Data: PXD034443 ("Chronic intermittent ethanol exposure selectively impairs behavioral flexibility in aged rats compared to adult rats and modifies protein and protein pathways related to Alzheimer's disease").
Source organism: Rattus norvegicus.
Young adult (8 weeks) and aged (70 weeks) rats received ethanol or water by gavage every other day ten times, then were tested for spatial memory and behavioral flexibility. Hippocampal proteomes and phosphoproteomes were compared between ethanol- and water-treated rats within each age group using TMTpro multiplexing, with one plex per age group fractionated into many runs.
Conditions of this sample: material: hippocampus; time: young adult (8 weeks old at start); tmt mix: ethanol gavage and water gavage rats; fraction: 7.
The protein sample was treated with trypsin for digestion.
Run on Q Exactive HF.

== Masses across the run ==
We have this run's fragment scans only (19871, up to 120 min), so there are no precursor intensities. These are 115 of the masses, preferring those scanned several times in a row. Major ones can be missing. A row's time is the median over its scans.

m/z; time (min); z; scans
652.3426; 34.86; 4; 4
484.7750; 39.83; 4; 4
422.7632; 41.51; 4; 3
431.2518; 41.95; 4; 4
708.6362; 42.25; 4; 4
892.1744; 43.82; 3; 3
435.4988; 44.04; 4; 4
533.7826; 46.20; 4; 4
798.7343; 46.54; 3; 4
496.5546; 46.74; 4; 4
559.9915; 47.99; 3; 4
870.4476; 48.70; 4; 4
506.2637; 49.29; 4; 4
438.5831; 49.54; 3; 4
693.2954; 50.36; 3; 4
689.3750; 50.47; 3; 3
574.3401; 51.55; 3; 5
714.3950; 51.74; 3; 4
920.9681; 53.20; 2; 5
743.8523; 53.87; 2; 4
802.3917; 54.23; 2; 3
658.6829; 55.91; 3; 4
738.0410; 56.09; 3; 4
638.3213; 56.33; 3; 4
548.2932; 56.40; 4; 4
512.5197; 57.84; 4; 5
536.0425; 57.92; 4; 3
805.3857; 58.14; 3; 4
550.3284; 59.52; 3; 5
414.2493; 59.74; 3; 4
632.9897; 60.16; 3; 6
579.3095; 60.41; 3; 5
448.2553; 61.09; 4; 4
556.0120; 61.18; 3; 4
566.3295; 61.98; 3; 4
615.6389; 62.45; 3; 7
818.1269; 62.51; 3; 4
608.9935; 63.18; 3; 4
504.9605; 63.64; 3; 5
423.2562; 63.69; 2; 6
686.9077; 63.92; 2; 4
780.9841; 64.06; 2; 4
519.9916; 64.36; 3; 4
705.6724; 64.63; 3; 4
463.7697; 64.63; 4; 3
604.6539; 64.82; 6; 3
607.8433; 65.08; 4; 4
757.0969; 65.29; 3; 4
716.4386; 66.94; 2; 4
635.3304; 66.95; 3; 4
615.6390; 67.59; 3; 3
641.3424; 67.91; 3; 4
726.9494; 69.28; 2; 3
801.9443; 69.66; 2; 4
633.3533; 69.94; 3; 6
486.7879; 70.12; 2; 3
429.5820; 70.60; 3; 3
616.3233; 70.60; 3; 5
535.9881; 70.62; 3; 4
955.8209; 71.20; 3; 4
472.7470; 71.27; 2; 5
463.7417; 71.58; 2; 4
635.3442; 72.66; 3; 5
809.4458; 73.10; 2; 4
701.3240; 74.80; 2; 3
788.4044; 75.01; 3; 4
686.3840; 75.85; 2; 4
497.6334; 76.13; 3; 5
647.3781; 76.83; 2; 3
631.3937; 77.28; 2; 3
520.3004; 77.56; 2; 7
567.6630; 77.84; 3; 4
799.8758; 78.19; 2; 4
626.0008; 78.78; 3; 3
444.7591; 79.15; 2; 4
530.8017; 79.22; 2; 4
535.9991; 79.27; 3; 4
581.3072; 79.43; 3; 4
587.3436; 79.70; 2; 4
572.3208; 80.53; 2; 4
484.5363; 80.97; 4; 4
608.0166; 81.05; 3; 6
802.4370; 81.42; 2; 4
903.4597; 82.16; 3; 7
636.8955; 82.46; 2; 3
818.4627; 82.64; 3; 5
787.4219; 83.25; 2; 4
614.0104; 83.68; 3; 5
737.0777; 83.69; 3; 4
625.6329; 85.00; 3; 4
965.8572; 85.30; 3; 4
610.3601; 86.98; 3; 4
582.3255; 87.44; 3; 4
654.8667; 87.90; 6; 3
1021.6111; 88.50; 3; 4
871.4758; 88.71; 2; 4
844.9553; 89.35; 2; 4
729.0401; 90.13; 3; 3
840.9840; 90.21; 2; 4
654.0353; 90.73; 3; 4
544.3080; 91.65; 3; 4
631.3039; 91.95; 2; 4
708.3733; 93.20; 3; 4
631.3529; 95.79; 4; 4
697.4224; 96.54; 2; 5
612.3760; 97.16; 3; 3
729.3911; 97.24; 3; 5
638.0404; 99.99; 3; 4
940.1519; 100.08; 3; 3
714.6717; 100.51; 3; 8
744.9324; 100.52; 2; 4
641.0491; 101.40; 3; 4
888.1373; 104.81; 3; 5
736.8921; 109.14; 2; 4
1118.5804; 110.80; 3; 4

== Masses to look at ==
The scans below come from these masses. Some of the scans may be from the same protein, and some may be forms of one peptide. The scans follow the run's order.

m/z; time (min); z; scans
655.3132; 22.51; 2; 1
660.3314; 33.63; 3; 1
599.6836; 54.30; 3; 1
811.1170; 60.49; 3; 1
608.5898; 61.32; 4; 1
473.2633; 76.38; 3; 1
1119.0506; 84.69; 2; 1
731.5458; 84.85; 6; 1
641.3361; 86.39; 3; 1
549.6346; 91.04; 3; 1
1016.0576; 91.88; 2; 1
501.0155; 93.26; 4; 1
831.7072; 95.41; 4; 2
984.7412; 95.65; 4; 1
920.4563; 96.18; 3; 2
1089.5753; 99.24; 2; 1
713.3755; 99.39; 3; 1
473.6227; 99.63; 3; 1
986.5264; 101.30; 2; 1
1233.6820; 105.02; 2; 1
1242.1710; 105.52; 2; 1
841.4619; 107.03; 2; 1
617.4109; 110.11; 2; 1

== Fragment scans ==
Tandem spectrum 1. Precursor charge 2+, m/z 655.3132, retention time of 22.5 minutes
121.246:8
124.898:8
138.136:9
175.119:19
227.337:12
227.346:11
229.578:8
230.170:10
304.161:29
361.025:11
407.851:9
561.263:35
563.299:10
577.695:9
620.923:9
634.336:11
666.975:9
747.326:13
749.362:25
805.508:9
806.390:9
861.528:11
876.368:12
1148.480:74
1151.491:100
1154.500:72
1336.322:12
Peak assignments: y1 +R = 175.12 | y2 +E = 304.16 | y4 +QE = 561.26 | y6 +AD = 747.33 | y7 +E = 876.37 | b2 +(+304.21)-EE = 563.30 | b3 +A = 634.34 | b4 +D = 749.36
Call: (+304.21)-EEADQEER
Confidence in the match: almost certain
Protein: a variant or close relative of Epsin-1 (Epn1, O88339)

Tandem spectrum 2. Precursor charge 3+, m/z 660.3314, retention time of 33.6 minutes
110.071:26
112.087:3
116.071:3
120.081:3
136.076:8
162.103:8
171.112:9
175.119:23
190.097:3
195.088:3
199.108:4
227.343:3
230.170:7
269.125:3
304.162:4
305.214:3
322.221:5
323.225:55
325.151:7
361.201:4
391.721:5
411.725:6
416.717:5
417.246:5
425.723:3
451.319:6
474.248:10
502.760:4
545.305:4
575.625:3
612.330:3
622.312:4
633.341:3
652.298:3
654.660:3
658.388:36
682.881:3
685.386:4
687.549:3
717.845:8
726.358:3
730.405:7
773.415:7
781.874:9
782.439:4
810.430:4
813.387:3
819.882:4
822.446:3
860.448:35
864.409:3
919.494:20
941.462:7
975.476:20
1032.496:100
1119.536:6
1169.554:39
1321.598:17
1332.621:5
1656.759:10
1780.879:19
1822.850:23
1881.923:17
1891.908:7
Peak assignments: y1 +R = 175.12 | y2 +E = 304.16 | y3 +L = 417.25 | y4 +Q = 545.31 | y5 +L = 658.39 | y6 +D = 773.42 | y7 +S = 860.45 | y8 +D = 975.48 | y9 +G = 1032.50 | y10 +H = 1169.55 | y11 +Y = 1332.62 | b5 = 810.43 | b6++ +H = 474.25 | b7++ +G = 502.76 | b8 +D = 1119.54 | b10 +SD = 1321.60 | b11++ +L = 717.85 | b12++ +Q = 781.87 | b10-H2O++ = 652.30 | a5 = 782.44 | parent-NH3+++ = 654.66 | internal-HG = 195.09 | imm. H = 110.07 | imm. R-NH3 = 112.09 | imm. Y = 136.08 | whole tag = 305.21
Call: (+304.21)-PTGSYHGDSDLQLER
Confidence in the match: almost certain
Protein: Tubulin beta-2A chain (Tubb2a, P85108) (or a close relative)

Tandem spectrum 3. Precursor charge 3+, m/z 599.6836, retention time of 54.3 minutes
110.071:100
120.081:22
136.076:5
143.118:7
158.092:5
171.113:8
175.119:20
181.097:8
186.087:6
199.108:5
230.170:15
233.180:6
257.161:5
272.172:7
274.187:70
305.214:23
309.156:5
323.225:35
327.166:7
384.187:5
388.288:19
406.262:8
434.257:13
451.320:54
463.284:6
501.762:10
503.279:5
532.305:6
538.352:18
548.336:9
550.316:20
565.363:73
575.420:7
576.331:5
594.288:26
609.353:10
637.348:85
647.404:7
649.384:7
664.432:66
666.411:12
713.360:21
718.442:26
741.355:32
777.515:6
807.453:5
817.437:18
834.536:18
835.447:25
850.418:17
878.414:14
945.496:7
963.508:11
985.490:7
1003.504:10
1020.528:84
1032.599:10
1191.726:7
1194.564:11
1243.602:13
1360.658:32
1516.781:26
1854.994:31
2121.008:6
Peak assignments: y1 +K(+304.21) = 451.32 | y2 +N = 565.36 | y3 +V = 664.43 | y4 +I = 777.52 | y5 +G = 834.54 | b1 +(+304.21)-T = 406.26 | b2 +G = 463.28 | b3 +S = 550.32 | b4 +S = 637.35 | b6 +PT = 835.45 | b7 +Q = 963.51 | b8 +G = 1020.53 | y2-NH3 = 548.34 | y3-NH3 = 647.40 | b3-H2O = 532.31 | b6-H2O = 817.44 | b7-H2O = 945.50 | b8-NH3 = 1003.50 | a4 = 609.35 | a6 = 807.45 | internal-GI-CO = 143.12 | internal-QG-CO = 158.09 | internal-GI = 171.11 | internal-PT-H2O = 181.10 | internal-QG = 186.09 | internal-PT = 199.11 | internal-PTQ-H2O = 309.16 | internal-PTQ = 327.17 | internal-PTQG = 384.19 | whole tag = 305.21
Call: (+304.21)-TGSSPTQGIVNK(+304.21)
Confidence in the match: almost certain
Protein: C-Jun-amino-terminal kinase-interacting protein 3 (Mapk8ip3, E9PSK7)

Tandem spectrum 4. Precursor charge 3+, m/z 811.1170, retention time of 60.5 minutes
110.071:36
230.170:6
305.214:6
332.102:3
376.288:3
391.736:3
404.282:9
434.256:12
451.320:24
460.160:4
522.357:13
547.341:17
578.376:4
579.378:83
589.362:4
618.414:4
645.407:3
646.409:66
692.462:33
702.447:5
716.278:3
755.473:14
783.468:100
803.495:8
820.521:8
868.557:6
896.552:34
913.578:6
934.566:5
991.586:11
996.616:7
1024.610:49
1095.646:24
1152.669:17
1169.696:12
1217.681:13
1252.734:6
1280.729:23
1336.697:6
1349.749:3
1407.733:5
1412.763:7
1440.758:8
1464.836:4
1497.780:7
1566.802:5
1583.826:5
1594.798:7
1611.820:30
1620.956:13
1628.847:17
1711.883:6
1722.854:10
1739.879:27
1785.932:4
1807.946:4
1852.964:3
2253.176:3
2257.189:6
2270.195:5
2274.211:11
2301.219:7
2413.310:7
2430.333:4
Peak assignments: y1 +K(+304.21) = 451.32 | y2 +A = 522.36 | y3 +G = 579.38 | y4 +I = 692.46 | y5 +Q = 820.52 | y6 +N = 934.57 | y7 +G = 991.59 | y10 +GQC(+57.02) = 1336.70 | y11 +A = 1407.73 | y14 +HIQ = 1785.93 | b1 +(+304.21)-E = 434.26 | b2 +I = 547.34 | b3 +V = 646.41 | b4 +H = 783.47 | b5 +I = 896.55 | b6 +Q = 1024.61 | b7 +A = 1095.65 | b8 +G = 1152.67 | b9 +Q = 1280.73 | b10 +C(+57.02) = 1440.76 | b11 +G = 1497.78 | b12 +N = 1611.82 | b13 +Q = 1739.88 | b14 +I = 1852.96 | y5-NH3 = 803.50 | b12-NH3 = 1594.80 | b13-NH3 = 1722.85 | a3 = 618.41 | a4 = 755.47 | a5 = 868.56 | a6 = 996.62 | a9 = 1252.73 | a10 = 1412.76 | a12 = 1583.83 | a13 = 1711.88 | internal-C(+57.02)GN = 332.10 | internal-QC(+57.02)GN = 460.16 | imm. H = 110.07 | whole tag = 305.21
Call: (+304.21)-EIVHIQAGQC(+57.02)GNQIGAK(+304.21)
Confidence in the match: about even
Not ruled out: (+304.21)-EIVHLQAGQC(+57.02)GNQIGAK(+304.21) - about even
Mass alone cannot separate the I and L versions.
Protein: Tubulin beta-2A chain (Tubb2a, P85108) (or a close relative)

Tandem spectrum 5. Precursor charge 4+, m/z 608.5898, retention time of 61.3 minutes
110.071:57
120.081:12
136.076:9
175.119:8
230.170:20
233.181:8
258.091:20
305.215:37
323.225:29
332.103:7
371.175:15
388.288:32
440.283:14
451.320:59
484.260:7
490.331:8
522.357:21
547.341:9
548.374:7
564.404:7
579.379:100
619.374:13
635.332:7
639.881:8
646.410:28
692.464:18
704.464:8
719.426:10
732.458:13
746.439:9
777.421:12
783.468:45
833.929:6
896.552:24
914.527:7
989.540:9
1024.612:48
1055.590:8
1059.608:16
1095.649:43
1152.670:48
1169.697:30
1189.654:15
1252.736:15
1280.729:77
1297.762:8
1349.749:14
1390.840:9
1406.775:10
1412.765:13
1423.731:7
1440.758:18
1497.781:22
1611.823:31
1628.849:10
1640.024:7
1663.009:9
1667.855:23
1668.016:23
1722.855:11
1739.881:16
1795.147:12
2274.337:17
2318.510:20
Peak assignments: y1 +K(+304.21) = 451.32 | y2 +A = 522.36 | y3 +G = 579.38 | y4 +I = 692.46 | b2 +(+304.21)-EI = 547.34 | b3 +V = 646.41 | b4 +H = 783.47 | b5 +I = 896.55 | b6 +Q = 1024.61 | b7 +A = 1095.65 | b8 +G = 1152.67 | b9 +Q = 1280.73 | b10 +C(+57.02) = 1440.76 | b11 +G = 1497.78 | b12 +N = 1611.82 | b13 +Q = 1739.88 | b10-NH3 = 1423.73 | b13-NH3 = 1722.86 | a9 = 1252.74 | a10 = 1412.77 | internal-C(+57.02)GN = 332.10 | imm. H = 110.07 | whole tag = 305.22
Call: (+304.21)-EIVHIQAGQC(+57.02)GNQIGAK(+304.21)
Confidence in the match: about even
Not ruled out: (+304.21)-EIVHLQAGQC(+57.02)GNQIGAK(+304.21) - about even
Mass alone cannot separate the I and L versions.
Protein: Tubulin beta-2A chain (Tubb2a, P85108) (or a close relative)

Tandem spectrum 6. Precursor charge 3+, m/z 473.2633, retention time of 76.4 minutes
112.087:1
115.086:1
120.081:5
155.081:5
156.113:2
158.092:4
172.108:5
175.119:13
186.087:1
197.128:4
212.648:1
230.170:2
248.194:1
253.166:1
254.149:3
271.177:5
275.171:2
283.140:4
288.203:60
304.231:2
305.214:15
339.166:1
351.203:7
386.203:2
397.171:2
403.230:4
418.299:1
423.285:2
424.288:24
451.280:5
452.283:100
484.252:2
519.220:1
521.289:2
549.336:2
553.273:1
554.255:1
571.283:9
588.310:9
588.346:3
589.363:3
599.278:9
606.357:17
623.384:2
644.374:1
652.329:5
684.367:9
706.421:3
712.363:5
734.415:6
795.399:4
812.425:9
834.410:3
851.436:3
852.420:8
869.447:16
Peak assignments: y1 +R = 175.12 | y2 +L = 288.20 | y3 +D = 403.23 | y5 +N(-17.03)A = 571.28 | y6 +L = 684.37 | y7 +Q = 812.43 | y8 +G = 869.45 | b1 +(+304.21)-F = 452.28 | b2 +P = 549.34 | b3 +G = 606.36 | b4 +Q = 734.42 | y1-NH3 = 158.09 | y2-NH3 = 271.18 | y3-NH3 = 386.20 | y5-H2O = 553.27 | y5-NH3 = 554.26 | y7-NH3 = 795.40 | y8-H2O = 851.44 | y8-NH3 = 852.42 | b3-H2O = 588.35 | a1 = 424.29 | a4 = 706.42 | internal-PG = 155.08 | internal-GQ = 186.09 | internal-PGQ = 283.14 | internal-QLN(-17.03) = 339.17 | internal-LN(-17.03)AD = 397.17 | imm. R-NH3 = 112.09 | imm. F = 120.08 | whole tag = 305.21
Call: (+304.21)-FPGQLN(-17.03)ADLR
Confidence in the match: more likely than not
Protein: Tubulin beta-2A chain (Tubb2a, P85108) (or a close relative), if the peptide is right

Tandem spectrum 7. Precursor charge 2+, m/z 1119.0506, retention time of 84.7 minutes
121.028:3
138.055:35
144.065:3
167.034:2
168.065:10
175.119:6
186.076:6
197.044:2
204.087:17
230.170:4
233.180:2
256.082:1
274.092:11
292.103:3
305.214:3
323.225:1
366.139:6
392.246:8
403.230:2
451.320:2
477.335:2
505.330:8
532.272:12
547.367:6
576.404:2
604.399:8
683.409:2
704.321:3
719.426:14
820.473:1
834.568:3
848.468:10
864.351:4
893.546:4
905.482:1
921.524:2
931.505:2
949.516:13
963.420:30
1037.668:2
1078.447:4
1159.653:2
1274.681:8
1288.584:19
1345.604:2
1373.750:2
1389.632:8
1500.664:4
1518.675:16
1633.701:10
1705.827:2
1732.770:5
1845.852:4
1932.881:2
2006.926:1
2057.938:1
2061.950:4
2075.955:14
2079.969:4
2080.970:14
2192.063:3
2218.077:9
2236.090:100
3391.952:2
Peak assignments: y1 +R = 175.12 | y3 +EV = 403.23 | y4 +E = 532.27 | y6 +GD = 704.32 | y7 +C(+57.02) = 864.35 | y8 +V = 963.42 | y9 +D = 1078.45 | y11 +PL = 1288.58 | y12 +T = 1389.63 | y13 +E = 1518.68 | y14 +D = 1633.70 | y15 +V = 1732.77 | y16 +L = 1845.85 | b1 +(+304.21)-S = 392.25 | b2 +L = 505.33 | b3 +V = 604.40 | b4 +D = 719.43 | b5 +E = 848.47 | b6 +T = 949.52 | b8 +PL = 1159.65 | b9 +D = 1274.68 | b10 +V = 1373.75 | b13 +C(+57.02)GD = 1705.83 | y13-H2O = 1500.66 | b6-H2O = 931.51 | a2 = 477.34 | a3 = 576.40 | a5 = 820.47 | a6 = 921.52 | whole tag = 305.21
Call: (+304.21)-SLVDETPLDVC(+57.02)GDEEVR
Confidence in the match: almost certain
Protein: Protein phosphatase 1 regulatory subunit 16A (Ppp1r16a, A6HSC4)

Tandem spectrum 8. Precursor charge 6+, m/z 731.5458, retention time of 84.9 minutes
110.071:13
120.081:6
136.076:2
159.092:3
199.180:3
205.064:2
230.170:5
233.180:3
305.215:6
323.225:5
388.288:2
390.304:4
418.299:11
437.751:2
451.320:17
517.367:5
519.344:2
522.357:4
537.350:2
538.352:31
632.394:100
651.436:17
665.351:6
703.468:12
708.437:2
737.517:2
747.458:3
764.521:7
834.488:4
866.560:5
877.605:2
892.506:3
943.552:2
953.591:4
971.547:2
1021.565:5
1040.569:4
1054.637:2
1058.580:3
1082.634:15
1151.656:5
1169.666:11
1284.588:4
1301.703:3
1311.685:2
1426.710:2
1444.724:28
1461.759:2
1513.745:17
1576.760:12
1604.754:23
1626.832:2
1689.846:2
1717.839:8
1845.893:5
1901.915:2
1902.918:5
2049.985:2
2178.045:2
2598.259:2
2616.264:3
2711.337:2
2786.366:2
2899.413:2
Peak assignments: y1 +K(+304.21) = 451.32 | y2 +S = 538.35 | y3 +I = 651.44 | y4 +L = 764.52 | y5 +L = 877.61 | b1 +(+304.21)-K(+304.21) = 737.52 | b2 +E = 866.56 | b3 +S = 953.59 | b4 +E = 1082.63 | b5 +S = 1169.67 | b6++ +C(+57.02) = 665.35 | b7 +D = 1444.72 | b8 +C(+57.02) = 1604.75 | b9 +L = 1717.84 | b10 +Q = 1845.89 | b11 +G = 1902.92 | b12 +F = 2049.99 | b13 +Q = 2178.05 | b17 = 2616.26 | b19 +LG = 2786.37 | y26-H2O++ = 1461.76 | b5-H2O = 1151.66 | b6-H2O = 1311.69 | b7-H2O = 1426.71 | b17-H2O = 2598.26 | b18-H2O = 2711.34 | a4 = 1054.64 | a8 = 1576.76 | a9 = 1689.85 | internal-GM(+15.99) = 205.06 | imm. H = 110.07 | imm. F = 120.08 | whole tag = 305.22
Call: (+304.21)-K(+304.21)ESESC(+57.02)DC(+57.02)LQGFQLTHSLGGGTGSGM(+15.99)GTLLISK(+304.21)
Confidence in the match: almost certain
Protein: Tubulin beta-2A chain (Tubb2a, P85108) (or a close relative)

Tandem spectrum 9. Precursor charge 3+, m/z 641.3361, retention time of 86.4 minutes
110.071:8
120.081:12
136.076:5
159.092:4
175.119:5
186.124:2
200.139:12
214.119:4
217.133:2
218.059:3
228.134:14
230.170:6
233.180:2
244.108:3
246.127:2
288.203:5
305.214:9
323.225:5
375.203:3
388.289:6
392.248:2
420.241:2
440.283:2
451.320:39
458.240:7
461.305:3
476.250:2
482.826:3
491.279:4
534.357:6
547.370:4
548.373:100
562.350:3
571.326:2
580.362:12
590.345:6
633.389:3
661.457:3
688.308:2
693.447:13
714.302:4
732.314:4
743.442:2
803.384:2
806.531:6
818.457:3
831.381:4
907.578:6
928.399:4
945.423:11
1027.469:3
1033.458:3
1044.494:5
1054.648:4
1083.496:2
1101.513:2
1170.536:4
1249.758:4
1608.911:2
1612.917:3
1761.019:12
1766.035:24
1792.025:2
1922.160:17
Peak assignments: y1 +K(+304.21) = 451.32 | y2 +P = 548.37 | y3 +I = 661.46 | b2 +WG = 244.11 | b7 = 732.31 | b8 +V = 831.38 | b9 +N = 945.42 | b10 +V = 1044.49 | b11 +G = 1101.51 | b7-H2O = 714.30 | b9-NH3 = 928.40 | b10-NH3 = 1027.47 | b11-H2O = 1083.50 | a8 = 803.38 | internal-VN-CO = 186.12 | internal-VN = 214.12 | internal-GC(+57.02) = 218.06 | internal-GLG = 228.13 | imm. W = 159.09 | whole tag = 305.21
Call: WGLGGTC(+57.02)VNVGC(+57.02)IPK(+304.21)
Confidence in the match: almost certain
Protein: Thioredoxin reductase 1, cytoplasmic (Txnrd1, O89049) (or a close relative)

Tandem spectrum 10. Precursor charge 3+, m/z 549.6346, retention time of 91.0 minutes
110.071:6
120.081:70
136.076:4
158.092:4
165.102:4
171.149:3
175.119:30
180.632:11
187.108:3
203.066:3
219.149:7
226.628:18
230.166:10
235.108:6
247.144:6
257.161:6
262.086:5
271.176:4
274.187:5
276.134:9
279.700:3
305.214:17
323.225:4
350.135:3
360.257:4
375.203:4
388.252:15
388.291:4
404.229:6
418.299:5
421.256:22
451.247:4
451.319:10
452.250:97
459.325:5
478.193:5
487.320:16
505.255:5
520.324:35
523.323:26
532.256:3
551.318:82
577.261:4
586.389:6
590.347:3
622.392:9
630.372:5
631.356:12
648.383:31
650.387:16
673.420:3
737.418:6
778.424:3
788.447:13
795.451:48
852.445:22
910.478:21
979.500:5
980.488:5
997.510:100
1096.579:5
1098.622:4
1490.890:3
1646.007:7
Peak assignments: y1 +R = 175.12 | y2 +V = 274.19 | y3 +F = 421.26 | y4 +V = 520.32 | y5 +Q = 648.38 | y6 +F = 795.45 | y7 +D = 910.48 | y8 +S = 997.51 | y9 +V = 1096.58 | b1 +(+304.21)-M(+15.99) = 452.25 | b2 +V = 551.32 | b3 +V = 650.39 | b4 +S = 737.42 | b5 +D = 852.45 | y1-NH3 = 158.09 | y2-NH3 = 257.16 | y3-NH3 = 404.23 | y5-NH3 = 631.36 | y6-NH3 = 778.42 | y8-H2O = 979.50 | y8-NH3 = 980.49 | b2-CH4SO = 487.32 | b3-CH4SO = 586.39 | b4-CH4SO = 673.42 | b5-CH4SO = 788.45 | a2 = 523.32 | a3 = 622.39 | internal-VS = 187.11 | internal-SD = 203.07 | internal-VF-CO = 219.15 | internal-VF = 247.14 | internal-FQ = 276.13 | internal-SDF = 350.14 | internal-FQV = 375.20 | internal-SDFQ = 478.19 | imm. F = 120.08 | whole tag = 305.21
Call: (+304.21)-M(+15.99)VVSDFQVFVR
Confidence in the match: almost certain
Protein: Monoglyceride lipase (Mgll, Q8R431)

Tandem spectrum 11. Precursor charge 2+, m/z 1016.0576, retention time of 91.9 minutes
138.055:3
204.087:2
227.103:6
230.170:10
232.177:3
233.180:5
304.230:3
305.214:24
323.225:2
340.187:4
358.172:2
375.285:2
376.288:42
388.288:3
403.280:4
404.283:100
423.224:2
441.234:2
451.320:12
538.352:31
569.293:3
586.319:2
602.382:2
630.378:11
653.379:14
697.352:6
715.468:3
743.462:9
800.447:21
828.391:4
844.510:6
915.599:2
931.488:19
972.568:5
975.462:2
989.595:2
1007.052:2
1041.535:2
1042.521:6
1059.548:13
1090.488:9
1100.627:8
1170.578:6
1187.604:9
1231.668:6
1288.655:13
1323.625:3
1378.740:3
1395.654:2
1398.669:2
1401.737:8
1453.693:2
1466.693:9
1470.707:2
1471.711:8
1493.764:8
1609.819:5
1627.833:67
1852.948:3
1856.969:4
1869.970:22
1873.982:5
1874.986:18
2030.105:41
Peak assignments: y1 +K(+304.21) = 451.32 | y2 +S = 538.35 | y3 +D = 653.38 | y4 +F = 800.45 | y5 +M = 931.49 | y6 +Q = 1059.55 | y7 +Q = 1187.60 | y8 +T = 1288.66 | y9 +L = 1401.74 | y11 +PE = 1627.83 | b1 +(+304.21)-V = 404.28 | b3 +PE = 630.38 | b4 +L = 743.46 | b5 +T = 844.51 | b6 +Q = 972.57 | b7 +Q = 1100.63 | b8 +M = 1231.67 | b9 +F = 1378.74 | b10 +D = 1493.76 | y6-H2O = 1041.54 | y6-NH3 = 1042.52 | y7-NH3 = 1170.58 | y11-H2O = 1609.82 | a1 = 376.29 | a3 = 602.38 | a4 = 715.47 | parent-H2O++ = 1007.05 | internal-PE = 227.10 | internal-PEL = 340.19 | internal-TQQ = 358.17 | internal-PELT = 441.23 | internal-PELTQ = 569.29 | internal-PELTQQ = 697.35 | whole tag = 305.21
Call: (+304.21)-VPELTQQMFDSK(+304.21)
Confidence in the match: almost certain
Protein: Tubulin beta-2A chain (Tubb2a, P85108) (or a close relative)

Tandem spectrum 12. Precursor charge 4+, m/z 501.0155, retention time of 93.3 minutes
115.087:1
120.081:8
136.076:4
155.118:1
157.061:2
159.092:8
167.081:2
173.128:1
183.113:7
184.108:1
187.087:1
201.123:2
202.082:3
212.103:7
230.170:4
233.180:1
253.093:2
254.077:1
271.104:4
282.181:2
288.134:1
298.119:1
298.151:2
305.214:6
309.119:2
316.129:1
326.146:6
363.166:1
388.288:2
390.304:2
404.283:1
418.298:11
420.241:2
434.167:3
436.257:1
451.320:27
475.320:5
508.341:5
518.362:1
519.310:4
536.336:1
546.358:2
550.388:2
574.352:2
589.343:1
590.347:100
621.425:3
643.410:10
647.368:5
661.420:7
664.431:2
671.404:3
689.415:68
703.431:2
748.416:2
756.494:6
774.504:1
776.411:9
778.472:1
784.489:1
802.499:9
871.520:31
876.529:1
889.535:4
Peak assignments: y1 +K(+304.21) = 451.32 | y2 +V = 550.39 | y3 +N = 664.43 | y4 +N = 778.47 | b2 +NS = 202.08 | b3-H2O = 271.10 | b4-H2O = 434.17 | imm. F = 120.08 | imm. Y = 136.08 | imm. W = 159.09 | whole tag = 305.21
Call: NSSYFVEWIPNNVK(+304.21)
Confidence in the match: more likely than not
Protein: Tubulin beta-2A chain (Tubb2a, P85108) (or a close relative), if the peptide is right

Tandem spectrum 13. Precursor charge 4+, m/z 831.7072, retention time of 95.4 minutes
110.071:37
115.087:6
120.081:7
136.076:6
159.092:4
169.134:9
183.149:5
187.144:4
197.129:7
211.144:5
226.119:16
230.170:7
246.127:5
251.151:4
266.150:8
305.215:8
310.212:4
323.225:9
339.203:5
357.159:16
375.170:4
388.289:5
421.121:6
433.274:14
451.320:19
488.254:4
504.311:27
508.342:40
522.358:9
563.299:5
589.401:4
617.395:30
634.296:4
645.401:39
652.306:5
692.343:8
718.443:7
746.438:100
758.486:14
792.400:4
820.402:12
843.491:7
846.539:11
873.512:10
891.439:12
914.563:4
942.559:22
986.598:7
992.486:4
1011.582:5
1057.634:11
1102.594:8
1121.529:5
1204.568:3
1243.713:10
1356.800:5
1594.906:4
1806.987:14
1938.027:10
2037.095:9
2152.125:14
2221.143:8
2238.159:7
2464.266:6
Peak assignments: y1 +K(+304.21) = 451.32 | y2 +G = 508.34 | y3 +H = 645.40 | y4 +I = 758.49 | y5 +D = 873.51 | y6 +L = 986.60 | y7 +A = 1057.63 | y8 +W = 1243.71 | y9 +L = 1356.80 | y11 +HT = 1594.91 | b1 +(+304.21)-Q = 433.27 | b2 +A = 504.31 | b3 +L = 617.40 | b4 +E = 746.44 | b5 +P = 843.49 | b6 +V = 942.56 | b7 +C(+57.02) = 1102.59 | a3 = 589.40 | a4 = 718.44 | a6 = 914.56 | internal-PV-CO = 169.13 | internal-PV = 197.13 | internal-IH = 251.15 | internal-PVC(+57.02) = 357.16 | internal-C(+57.02)IT = 375.17 | internal-C(+57.02)ITL = 488.25 | imm. H = 110.07 | imm. W = 159.09 | whole tag = 305.22
Call: (+304.21)-QALEPVC(+57.02)ITLGDQHTLWALDIHGK(+304.21)
Confidence in the match: almost certain
Protein: Tectonin beta-propeller repeat containing 2 (Tecpr2, A0ABK0LI88)

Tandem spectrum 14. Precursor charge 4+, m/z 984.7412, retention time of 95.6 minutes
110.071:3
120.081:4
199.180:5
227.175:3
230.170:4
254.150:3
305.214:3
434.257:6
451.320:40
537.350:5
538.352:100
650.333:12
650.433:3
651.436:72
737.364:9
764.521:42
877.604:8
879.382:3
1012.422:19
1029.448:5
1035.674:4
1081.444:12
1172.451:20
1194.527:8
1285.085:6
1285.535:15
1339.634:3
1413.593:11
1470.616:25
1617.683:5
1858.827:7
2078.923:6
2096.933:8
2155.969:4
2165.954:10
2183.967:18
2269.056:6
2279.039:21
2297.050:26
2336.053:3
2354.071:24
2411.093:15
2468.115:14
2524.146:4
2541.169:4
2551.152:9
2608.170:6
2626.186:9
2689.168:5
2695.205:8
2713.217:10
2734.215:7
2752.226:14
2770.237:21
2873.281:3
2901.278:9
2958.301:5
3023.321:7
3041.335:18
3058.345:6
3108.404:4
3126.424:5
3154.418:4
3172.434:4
Compared with scan 8, the neutral mass is about 448.30 Da lighter. Recurring here: scan 8's y1, y2, y3, y4 and y5.
Peak assignments: y1 +K(+304.21) = 451.32 | y2 +S = 538.35 | y3 +I = 651.44 | y4 +L = 764.52 | y5 +L = 877.60 | y7 +GT = 1035.67 | b1 +(+304.21)-E = 434.26 | b3 +SE = 650.33 | b4 +S = 737.36 | b6 +C(+57.02)D = 1012.42 | b7 +C(+57.02) = 1172.45 | b8 +L = 1285.54 | b9 +Q = 1413.59 | b10 +G = 1470.62 | b11 +F = 1617.68 | b13 +QL = 1858.83 | b15 +TH = 2096.93 | b16 +S = 2183.97 | b17 +L = 2297.05 | b18 +G = 2354.07 | b19 +G = 2411.09 | b20 +G = 2468.12 | b21++ +T = 1285.09 | b22 +G = 2626.19 | b23 +S = 2713.22 | b24 +G = 2770.24 | b25 +M = 2901.28 | b26 +G = 2958.30 | b28 +TL = 3172.43 | b5-H2O = 879.38 | b15-H2O = 2078.92 | b16-H2O = 2165.95 | b17-H2O = 2279.04 | b18-H2O = 2336.05 | b21-H2O = 2551.15 | b22-H2O = 2608.17 | b23-H2O = 2695.21 | b24-H2O = 2752.23 | b27-H2O = 3041.34 | b28-H2O = 3154.42 | a16 = 2155.97 | a17 = 2269.06 | a25 = 2873.28 | internal-LL-CO = 199.18 | internal-LL = 227.18 | imm. H = 110.07 | imm. F = 120.08 | whole tag = 305.21
Call: (+304.21)-ESESC(+57.02)DC(+57.02)LQGFQLTHSLGGGTGSGMGTLLISK(+304.21)
Confidence in the match: almost certain
Protein: Tubulin beta-2A chain (Tubb2a, P85108) (or a close relative)

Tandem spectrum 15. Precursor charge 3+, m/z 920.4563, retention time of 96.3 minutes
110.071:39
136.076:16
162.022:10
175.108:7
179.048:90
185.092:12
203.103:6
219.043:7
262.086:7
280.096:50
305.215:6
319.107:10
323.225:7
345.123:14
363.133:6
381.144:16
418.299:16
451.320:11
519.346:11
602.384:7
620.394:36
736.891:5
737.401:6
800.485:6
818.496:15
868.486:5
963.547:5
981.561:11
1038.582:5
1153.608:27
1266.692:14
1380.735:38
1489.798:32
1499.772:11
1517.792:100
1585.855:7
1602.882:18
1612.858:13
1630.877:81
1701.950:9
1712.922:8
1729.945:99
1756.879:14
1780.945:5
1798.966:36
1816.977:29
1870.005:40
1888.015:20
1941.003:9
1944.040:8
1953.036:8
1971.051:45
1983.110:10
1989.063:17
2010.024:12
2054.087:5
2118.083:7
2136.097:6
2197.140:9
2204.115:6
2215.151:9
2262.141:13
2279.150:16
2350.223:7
Peak assignments: y1 +C(+57.02) = 179.05 | y2 +T = 280.10 | y3 +T = 381.14 | b1 +(+304.21)-L = 418.30 | b2 +T = 519.35 | b3 +T = 620.39 | b5 +PT = 818.50 | b6 +Y = 981.56 | b7 +G = 1038.58 | b8 +D = 1153.61 | b9 +L = 1266.69 | b10 +N = 1380.74 | b11 +H = 1517.79 | b12 +L = 1630.88 | b13 +V = 1729.95 | b14 +S = 1816.98 | b15 +A = 1888.02 | b16 +T = 1989.06 | b17 +M(+15.99) = 2136.10 | y2-H2O = 262.09 | y3-H2O = 363.13 | b3-H2O = 602.38 | b5-H2O = 800.49 | b6-H2O = 963.55 | b11-H2O = 1499.77 | b12-H2O = 1612.86 | b13-NH3 = 1712.92 | b14-H2O = 1798.97 | b15-H2O = 1870.01 | b16-H2O = 1971.05 | b17-H2O = 2118.08 | b19-H2O = 2262.14 | a11 = 1489.80 | a12 = 1602.88 | a13 = 1701.95 | internal-TT-CO = 175.11 | internal-TT-H2O = 185.09 | internal-TT = 203.10 | imm. H = 110.07 | imm. Y = 136.08 | whole tag = 305.22
Call: (+304.21)-LTTPTYGDLNHLVSATM(+15.99)SGVTTC(+57.02)
Confidence in the match: almost certain
Protein: Tubulin beta-2A chain (Tubb2a, P85108) (or a close relative)

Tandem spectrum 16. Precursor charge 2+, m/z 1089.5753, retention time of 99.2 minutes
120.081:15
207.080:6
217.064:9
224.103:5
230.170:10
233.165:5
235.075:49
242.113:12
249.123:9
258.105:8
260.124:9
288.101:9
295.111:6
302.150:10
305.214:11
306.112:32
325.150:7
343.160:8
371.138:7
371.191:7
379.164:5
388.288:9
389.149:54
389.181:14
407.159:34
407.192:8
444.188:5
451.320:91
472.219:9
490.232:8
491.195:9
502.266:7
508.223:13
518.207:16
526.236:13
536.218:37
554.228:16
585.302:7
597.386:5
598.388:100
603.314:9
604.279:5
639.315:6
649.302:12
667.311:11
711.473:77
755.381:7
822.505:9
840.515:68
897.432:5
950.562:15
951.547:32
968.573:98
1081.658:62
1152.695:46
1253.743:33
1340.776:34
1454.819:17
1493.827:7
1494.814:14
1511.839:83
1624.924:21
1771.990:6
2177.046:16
Peak assignments: y1 +K(+304.21) = 451.32 | y2 +F = 598.39 | y3 +L = 711.47 | y4 +E = 840.52 | y5 +Q = 968.57 | y6 +I = 1081.66 | y7 +A = 1152.70 | y8 +T = 1253.74 | y9 +S = 1340.78 | y10 +N = 1454.82 | y11 +G = 1511.84 | y12 +I = 1624.92 | y13 +F = 1771.99 | b2 +M(+15.99)S = 235.08 | b3 +A = 306.11 | b4 +T = 407.16 | b5 +F = 554.23 | b6 +I = 667.31 | y4-H2O = 822.51 | y5-H2O = 950.56 | y5-NH3 = 951.55 | y11-H2O = 1493.83 | y11-NH3 = 1494.81 | b2-H2O = 217.06 | b3-CH4SO = 242.11 | b3-H2O = 288.10 | b4-CH4SO = 343.16 | b4-H2O = 389.15 | b5-CH4SO = 490.23 | b5-H2O = 536.22 | b6-CH4SO = 603.31 | b6-H2O = 649.30 | a2 = 207.08 | a4 = 379.16 | a5 = 526.24 | a6 = 639.32 | internal-TF = 249.12 | internal-SAT = 260.12 | internal-IQE = 371.19 | internal-SATF = 407.19 | imm. F = 120.08 | whole tag = 305.21
Call: M(+15.99)SATFIGNSTAIQELFK(+304.21)
Confidence in the match: almost certain
Protein: Tubulin beta-2A chain (Tubb2a, P85108) (or a close relative)

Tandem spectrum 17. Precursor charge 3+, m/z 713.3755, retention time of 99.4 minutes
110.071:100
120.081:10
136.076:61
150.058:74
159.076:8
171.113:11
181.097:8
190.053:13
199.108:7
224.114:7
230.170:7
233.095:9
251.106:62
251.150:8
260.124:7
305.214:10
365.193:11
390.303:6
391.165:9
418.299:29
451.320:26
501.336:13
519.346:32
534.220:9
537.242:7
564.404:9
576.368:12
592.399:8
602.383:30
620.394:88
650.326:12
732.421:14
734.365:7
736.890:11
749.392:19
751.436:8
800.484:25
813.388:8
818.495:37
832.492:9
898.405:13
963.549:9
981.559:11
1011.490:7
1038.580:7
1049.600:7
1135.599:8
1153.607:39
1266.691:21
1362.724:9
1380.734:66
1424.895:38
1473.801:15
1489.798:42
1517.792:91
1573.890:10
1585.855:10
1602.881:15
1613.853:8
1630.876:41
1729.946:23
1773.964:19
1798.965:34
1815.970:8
Against scan 15, the neutral mass is about 621.24 Da lighter. Recurring here: that scan's b6, b7, b8, b9, b10, b11, b12 and b13.
Peak assignments: y1 +M = 150.06 | y2 +T = 251.11 | b1 +(+304.21)-L = 418.30 | b2 +T = 519.35 | b3 +T = 620.39 | b5 +PT = 818.50 | b6 +Y = 981.56 | b7 +G = 1038.58 | b8 +D = 1153.61 | b9 +L = 1266.69 | b10 +N = 1380.73 | b11 +H = 1517.79 | b12 +L = 1630.88 | b13 +V = 1729.95 | y2-H2O = 233.10 | y4-H2O = 391.17 | b2-H2O = 501.34 | b3-H2O = 602.38 | b5-H2O = 800.48 | b6-H2O = 963.55 | b8-H2O = 1135.60 | b10-H2O = 1362.72 | b12-NH3 = 1613.85 | b14-H2O = 1798.97 | a1 = 390.30 | a3 = 592.40 | a11 = 1489.80 | a12 = 1602.88 | internal-SA = 159.08 | internal-TP-CO = 171.11 | internal-TP-H2O = 181.10 | internal-TP = 199.11 | internal-HL = 251.15 | internal-SAT = 260.12 | internal-LNH = 365.19 | internal-PTYGD = 534.22 | imm. H = 110.07 | imm. Y = 136.08 | whole tag = 305.21
Call: (+304.21)-LTTPTYGDLNHLVSATM
Confidence in the match: almost certain
Protein: Tubulin beta-2A chain (Tubb2a, P85108) (or a close relative)

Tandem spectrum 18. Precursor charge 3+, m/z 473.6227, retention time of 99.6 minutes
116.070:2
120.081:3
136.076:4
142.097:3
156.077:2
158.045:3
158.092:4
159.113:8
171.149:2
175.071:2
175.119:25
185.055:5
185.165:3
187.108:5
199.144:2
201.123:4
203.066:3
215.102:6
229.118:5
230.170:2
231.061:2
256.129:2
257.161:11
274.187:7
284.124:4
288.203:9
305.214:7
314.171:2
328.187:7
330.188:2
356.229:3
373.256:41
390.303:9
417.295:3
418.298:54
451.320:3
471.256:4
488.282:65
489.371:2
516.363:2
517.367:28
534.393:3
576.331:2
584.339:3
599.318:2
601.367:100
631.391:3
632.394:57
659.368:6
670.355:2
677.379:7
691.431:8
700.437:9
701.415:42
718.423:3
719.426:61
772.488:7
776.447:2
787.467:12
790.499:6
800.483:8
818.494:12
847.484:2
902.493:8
Peak assignments: y1 +R = 175.12 | y2 +V = 274.19 | y3 +V = 373.26 | y4 +D = 488.28 | y5 +L = 601.37 | y6 +V = 700.44 | y7 +S = 787.47 | y8 +D = 902.49 | b1 +(+304.21)-L = 418.30 | b2 +V = 517.37 | b3 +D = 632.39 | b4 +S = 719.43 | b5 +V = 818.49 | y1-NH3 = 158.09 | y2-NH3 = 257.16 | y3-NH3 = 356.23 | y4-NH3 = 471.26 | y5-NH3 = 584.34 | b4-H2O = 701.42 | b5-H2O = 800.48 | a1 = 390.30 | a2 = 489.37 | a4 = 691.43 | a5 = 790.50 | internal-SV-CO = 159.11 | internal-VV-CO = 171.15 | internal-DS-CO = 175.07 | internal-DS-H2O = 185.06 | internal-SV = 187.11 | internal-VV = 199.14 | internal-LD-CO = 201.12 | internal-DS = 203.07 | internal-VD = 215.10 | internal-LD = 229.12 | internal-DVV = 314.17 | internal-VLD = 328.19 | whole tag = 305.21
Call: (+304.21)-LVDSVLDVVR
Confidence in the match: almost certain
Protein: Tubulin beta-2A chain (Tubb2a, P85108) (or a close relative)

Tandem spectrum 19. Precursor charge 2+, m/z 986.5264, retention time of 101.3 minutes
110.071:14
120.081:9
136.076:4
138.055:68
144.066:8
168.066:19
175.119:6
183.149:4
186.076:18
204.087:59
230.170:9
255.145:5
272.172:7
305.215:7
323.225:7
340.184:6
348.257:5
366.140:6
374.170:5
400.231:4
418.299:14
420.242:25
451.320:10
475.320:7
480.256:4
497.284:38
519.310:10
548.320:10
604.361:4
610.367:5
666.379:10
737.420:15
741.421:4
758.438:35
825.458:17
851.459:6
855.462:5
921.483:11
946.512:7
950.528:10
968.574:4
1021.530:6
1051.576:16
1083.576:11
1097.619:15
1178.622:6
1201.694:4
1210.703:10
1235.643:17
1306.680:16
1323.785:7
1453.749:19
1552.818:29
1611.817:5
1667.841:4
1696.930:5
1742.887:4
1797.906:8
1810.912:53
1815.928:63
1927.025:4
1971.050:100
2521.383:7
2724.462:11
Peak assignments: y1 +R = 175.12 | y2 +P = 272.17 | y4 +LY = 548.32 | y7 +PFE = 921.48 | y10 +GVT = 1178.62 | y11 +G = 1235.64 | y12 +A = 1306.68 | y13 +F = 1453.75 | y14 +V = 1552.82 | b1 +(+304.21)-D = 420.24 | b2 +V = 519.31 | b3 +F = 666.38 | b4 +A = 737.42 | b6 +GG = 851.46 | b7 +V = 950.53 | b8 +T = 1051.58 | y2-NH3 = 255.15 | internal-PFE = 374.17 | imm. F = 120.08 | imm. Y = 136.08 | whole tag = 305.22
Call: (+304.21)-DVFAGGVTPFELYPR
Confidence in the match: almost certain
Protein: Tectonin beta-propeller repeat containing 2 (Tecpr2, A0ABK0LI88)

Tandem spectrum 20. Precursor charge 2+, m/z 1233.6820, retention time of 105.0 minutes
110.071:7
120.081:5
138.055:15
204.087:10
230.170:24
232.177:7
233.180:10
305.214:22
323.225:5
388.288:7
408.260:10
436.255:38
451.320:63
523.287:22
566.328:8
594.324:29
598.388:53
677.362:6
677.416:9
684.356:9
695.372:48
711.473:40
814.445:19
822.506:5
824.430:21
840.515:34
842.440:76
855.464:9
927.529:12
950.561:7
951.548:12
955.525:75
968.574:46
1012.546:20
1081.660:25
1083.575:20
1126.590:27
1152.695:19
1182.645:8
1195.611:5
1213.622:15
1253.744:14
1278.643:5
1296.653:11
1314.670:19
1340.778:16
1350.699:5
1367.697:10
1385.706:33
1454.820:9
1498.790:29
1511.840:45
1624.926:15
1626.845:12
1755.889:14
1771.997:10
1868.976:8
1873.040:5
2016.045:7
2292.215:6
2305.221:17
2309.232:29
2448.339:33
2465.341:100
Relative to scan 16, the neutral mass is about 288.21 Da heavier. The peaks in common include scan 16's y6, y7, y8, y9, y10, y11, y12 and y13. Moved by the same mass: that scan's b2 to 523.29, b3 to 594.32, b4 to 695.37, b5 to 842.44, b6 to 955.53.
Peak assignments: y1 +K(+304.21) = 451.32 | y2 +F = 598.39 | y3 +L = 711.47 | y4 +E = 840.52 | y5 +Q = 968.57 | y6 +I = 1081.66 | y7 +A = 1152.70 | y8 +T = 1253.74 | y9 +S = 1340.78 | y10 +N = 1454.82 | y11 +G = 1511.84 | y12 +I = 1624.93 | y13 +F = 1772.00 | y14 +T = 1873.04 | b1 +(+304.21)-M = 436.26 | b2 +S = 523.29 | b3 +A = 594.32 | b4 +T = 695.37 | b5 +F = 842.44 | b6 +I = 955.53 | b7 +G = 1012.55 | b8 +N = 1126.59 | b9 +S = 1213.62 | b10 +T = 1314.67 | b11 +A = 1385.71 | b12 +I = 1498.79 | b13 +Q = 1626.85 | b14 +E = 1755.89 | b15 +L = 1868.98 | b16 +F = 2016.05 | y4-H2O = 822.51 | y5-H2O = 950.56 | y5-NH3 = 951.55 | b4-H2O = 677.36 | b5-H2O = 824.43 | b9-H2O = 1195.61 | b10-H2O = 1296.65 | b11-H2O = 1367.70 | a1 = 408.26 | a3 = 566.33 | a5 = 814.45 | a6 = 927.53 | imm. F = 120.08 | whole tag = 305.21
Call: (+304.21)-MSATFIGNSTAIQELFK(+304.21)
Confidence in the match: almost certain
Protein: Tubulin beta-2A chain (Tubb2a, P85108) (or a close relative)

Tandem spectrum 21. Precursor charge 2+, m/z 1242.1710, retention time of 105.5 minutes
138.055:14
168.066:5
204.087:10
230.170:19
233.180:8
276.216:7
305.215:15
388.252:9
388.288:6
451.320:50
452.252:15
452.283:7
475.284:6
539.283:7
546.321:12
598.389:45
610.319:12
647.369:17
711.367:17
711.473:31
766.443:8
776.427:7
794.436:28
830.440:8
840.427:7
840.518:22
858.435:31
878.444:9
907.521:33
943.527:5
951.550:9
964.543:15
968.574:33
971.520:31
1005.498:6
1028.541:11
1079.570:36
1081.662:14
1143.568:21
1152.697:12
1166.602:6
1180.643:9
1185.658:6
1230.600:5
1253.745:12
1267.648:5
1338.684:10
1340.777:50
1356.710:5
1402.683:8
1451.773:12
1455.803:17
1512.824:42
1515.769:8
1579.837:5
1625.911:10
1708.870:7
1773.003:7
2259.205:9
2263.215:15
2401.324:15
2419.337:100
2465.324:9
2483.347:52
Against scan 16, this peptide measures about 305.19 Da heavier. Recurring here: scan 16's y2, y3, y4, y5, y6, y7, y8 and y9.
Peak assignments: y1 +K(+304.21) = 451.32 | y2 +F = 598.39 | y3 +L = 711.47 | y4 +E = 840.52 | y5 +Q = 968.57 | y6 +I = 1081.66 | y7 +A = 1152.70 | y8 +T = 1253.75 | y9 +S = 1340.78 | y10 +N(+0.98) = 1455.80 | y11 +G = 1512.82 | y12 +I = 1625.91 | b1 +(+304.21)-M(+15.99) = 452.25 | b2 +S = 539.28 | b3 +A = 610.32 | b4 +T = 711.37 | b5 +F = 858.44 | b6 +I = 971.52 | b7 +G = 1028.54 | b8 +N(+0.98) = 1143.57 | b9 +S = 1230.60 | b11 +TA = 1402.68 | b12 +I = 1515.77 | y5-NH3 = 951.55 | b2-CH4SO = 475.28 | b3-CH4SO = 546.32 | b4-CH4SO = 647.37 | b5-CH4SO = 794.44 | b5-H2O = 840.43 | b6-CH4SO = 907.52 | b7-CH4SO = 964.54 | b8-CH4SO = 1079.57 | b9-CH4SO = 1166.60 | b10-CH4SO = 1267.65 | b11-CH4SO = 1338.68 | b12-CH4SO = 1451.77 | b13-CH4SO = 1579.84 | b14-CH4SO = 1708.87 | a5 = 830.44 | a6 = 943.53 | parent = 2483.35 | whole tag = 305.22
Call: (+304.21)-M(+15.99)SATFIGN(+0.98)STAIQELFK(+304.21)
Confidence in the match: almost certain
Protein: Tubulin beta-2A chain (Tubb2a, P85108) (or a close relative)

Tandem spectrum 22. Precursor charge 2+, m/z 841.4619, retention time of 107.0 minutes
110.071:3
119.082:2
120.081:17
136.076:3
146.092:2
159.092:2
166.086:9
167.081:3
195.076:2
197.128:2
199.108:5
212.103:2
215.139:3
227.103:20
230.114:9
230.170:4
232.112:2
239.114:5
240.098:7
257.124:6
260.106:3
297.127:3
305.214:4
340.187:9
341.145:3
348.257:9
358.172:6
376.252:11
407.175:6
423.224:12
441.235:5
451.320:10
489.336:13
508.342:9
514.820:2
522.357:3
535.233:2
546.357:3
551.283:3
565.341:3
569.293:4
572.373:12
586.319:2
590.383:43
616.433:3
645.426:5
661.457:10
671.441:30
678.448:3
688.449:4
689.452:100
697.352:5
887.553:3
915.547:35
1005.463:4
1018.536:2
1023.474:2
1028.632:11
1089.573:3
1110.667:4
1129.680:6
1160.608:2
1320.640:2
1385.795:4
Peak assignments: y1 +F = 166.09 | y2 +M = 297.13 | b1 +(+304.21)-A = 376.25 | b2 +L = 489.34 | b3 +T = 590.38 | b4 +V = 689.45 | b6 +PE = 915.55 | b7 +L = 1028.63 | b8 +T = 1129.68 | b10 +QQ = 1385.80 | y3-H2O = 407.18 | y4-H2O = 535.23 | b3-H2O = 572.37 | b4-H2O = 671.44 | a1 = 348.26 | a4 = 661.46 | a6 = 887.55 | internal-VP = 197.13 | internal-PE-CO = 199.11 | internal-TQ-H2O = 212.10 | internal-LT = 215.14 | internal-PE = 227.10 | internal-TQ = 230.11 | internal-QM-CO = 232.11 | internal-QQ = 257.12 | internal-QM = 260.11 | internal-PEL = 340.19 | internal-TQQ = 358.17 | internal-PELT = 441.24 | internal-PELTQ = 569.29 | internal-PELTQQ = 697.35 | imm. F = 120.08 | whole tag = 305.21
Call: (+304.21)-ALTVPELTQQMF
Confidence in the match: almost certain
Protein: Tubulin beta-2A chain (Tubb2a, P85108) (or a close relative)

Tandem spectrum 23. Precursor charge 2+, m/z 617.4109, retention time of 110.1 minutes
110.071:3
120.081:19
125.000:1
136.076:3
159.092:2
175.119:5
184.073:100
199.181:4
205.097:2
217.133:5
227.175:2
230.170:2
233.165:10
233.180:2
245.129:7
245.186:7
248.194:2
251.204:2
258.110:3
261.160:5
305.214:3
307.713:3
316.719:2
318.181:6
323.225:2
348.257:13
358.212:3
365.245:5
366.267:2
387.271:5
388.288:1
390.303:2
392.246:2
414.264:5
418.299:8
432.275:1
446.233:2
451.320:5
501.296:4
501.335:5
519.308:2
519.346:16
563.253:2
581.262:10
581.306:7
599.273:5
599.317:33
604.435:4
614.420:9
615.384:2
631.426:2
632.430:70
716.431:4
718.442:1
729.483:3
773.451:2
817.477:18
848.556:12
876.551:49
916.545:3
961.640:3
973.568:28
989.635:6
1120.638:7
Peak assignments: y2 +LL = 245.19 | b1 +(+304.21)-L = 418.30 | b2 +T = 519.35 | b3 +L = 632.43 | b4 +P = 729.48 | b5 +F = 876.55 | b6 +L = 989.64 | y2-H2O = 227.18 | b2-H2O = 501.34 | b3-H2O = 614.42 | a1 = 390.30 | a3 = 604.44 | a5 = 848.56 | a6 = 961.64 | internal-LPF = 358.21 | imm. F = 120.08 | whole tag = 305.21
Call: (+304.21)-LTLPFLLL
Confidence in the match: highly likely
Not ruled out: (+304.21)-LTIPFLLI - less likely
Mass alone cannot separate the I and L versions.
Protein: Monoglyceride lipase (Mgll, Q8R431)

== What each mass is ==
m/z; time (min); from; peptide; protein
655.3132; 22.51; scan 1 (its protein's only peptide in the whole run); (+304.21)-EEADQEER; a variant or close relative of Epn1 (rests on one peptide)
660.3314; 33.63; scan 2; (+304.21)-PTGSYHGDSDLQLER; Tubb2a (or a close relative)
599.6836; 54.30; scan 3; (+304.21)-TGSSPTQGIVNK(+304.21); Mapk8ip3
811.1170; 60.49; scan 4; (+304.21)-EIVHIQAGQC(+57.02)GNQIGAK(+304.21) (I or L uncertain); Tubb2a (or a close relative)
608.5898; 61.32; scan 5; (+304.21)-EIVHIQAGQC(+57.02)GNQIGAK(+304.21) (I or L uncertain); Tubb2a (or a close relative)
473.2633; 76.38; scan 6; (+304.21)-FPGQLN(-17.03)ADLR (uncertain); Tubb2a (or a close relative), if the peptide is right
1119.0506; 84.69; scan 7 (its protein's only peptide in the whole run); (+304.21)-SLVDETPLDVC(+57.02)GDEEVR; Ppp1r16a (rests on one peptide)
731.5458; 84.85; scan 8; (+304.21)-K(+304.21)ESESC(+57.02)DC(+57.02)LQGFQLTHSLGGGTGSGM(+15.99)GTLLISK(+304.21); Tubb2a (or a close relative)
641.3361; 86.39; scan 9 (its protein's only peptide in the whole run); WGLGGTC(+57.02)VNVGC(+57.02)IPK(+304.21); Txnrd1 (or a close relative) (rests on one peptide)
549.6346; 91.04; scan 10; (+304.21)-M(+15.99)VVSDFQVFVR; Mgll
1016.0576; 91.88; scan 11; (+304.21)-VPELTQQMFDSK(+304.21); Tubb2a (or a close relative)
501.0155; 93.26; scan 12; NSSYFVEWIPNNVK(+304.21) (uncertain); Tubb2a (or a close relative), if the peptide is right
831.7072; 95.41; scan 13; (+304.21)-QALEPVC(+57.02)ITLGDQHTLWALDIHGK(+304.21); Tecpr2
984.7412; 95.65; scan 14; (+304.21)-ESESC(+57.02)DC(+57.02)LQGFQLTHSLGGGTGSGMGTLLISK(+304.21); Tubb2a (or a close relative)
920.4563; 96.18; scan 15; (+304.21)-LTTPTYGDLNHLVSATM(+15.99)SGVTTC(+57.02); Tubb2a (or a close relative)
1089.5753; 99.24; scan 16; M(+15.99)SATFIGNSTAIQELFK(+304.21); Tubb2a (or a close relative)
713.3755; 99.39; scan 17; (+304.21)-LTTPTYGDLNHLVSATM; Tubb2a (or a close relative)
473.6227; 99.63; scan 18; (+304.21)-LVDSVLDVVR; Tubb2a (or a close relative)
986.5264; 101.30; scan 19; (+304.21)-DVFAGGVTPFELYPR; Tecpr2
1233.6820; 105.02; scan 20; (+304.21)-MSATFIGNSTAIQELFK(+304.21); Tubb2a (or a close relative)
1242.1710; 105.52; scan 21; (+304.21)-M(+15.99)SATFIGN(+0.98)STAIQELFK(+304.21); Tubb2a (or a close relative)
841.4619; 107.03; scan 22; (+304.21)-ALTVPELTQQMF; Tubb2a (or a close relative)
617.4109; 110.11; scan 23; (+304.21)-LTLPFLLL; Mgll

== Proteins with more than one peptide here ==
- Scans 2, 4, 5, 8, 11, 14, 15, 16, 17, 18, 20, 21 and 22: 10 peptides of Tubulin beta-2A chain (Tubb2a, P85108). These scans cover residues 3-19, 32-46, 112-154, 217-239, 283-297 and 363-379 of its 445 residues. Each could also come from a close relative. Scans 6 and 12 may belong here too.
- Scans 10 and 23: 2 peptides of Monoglyceride lipase (Mgll, Q8R431). These scans cover residues 88-98 and 227-234 of its 303 residues.
- Scans 13 and 19: 2 peptides of Tectonin beta-propeller repeat containing 2 (Tecpr2, A0ABK0LI88). These scans cover residues 323-337 and 1052-1075 of its 1481 residues.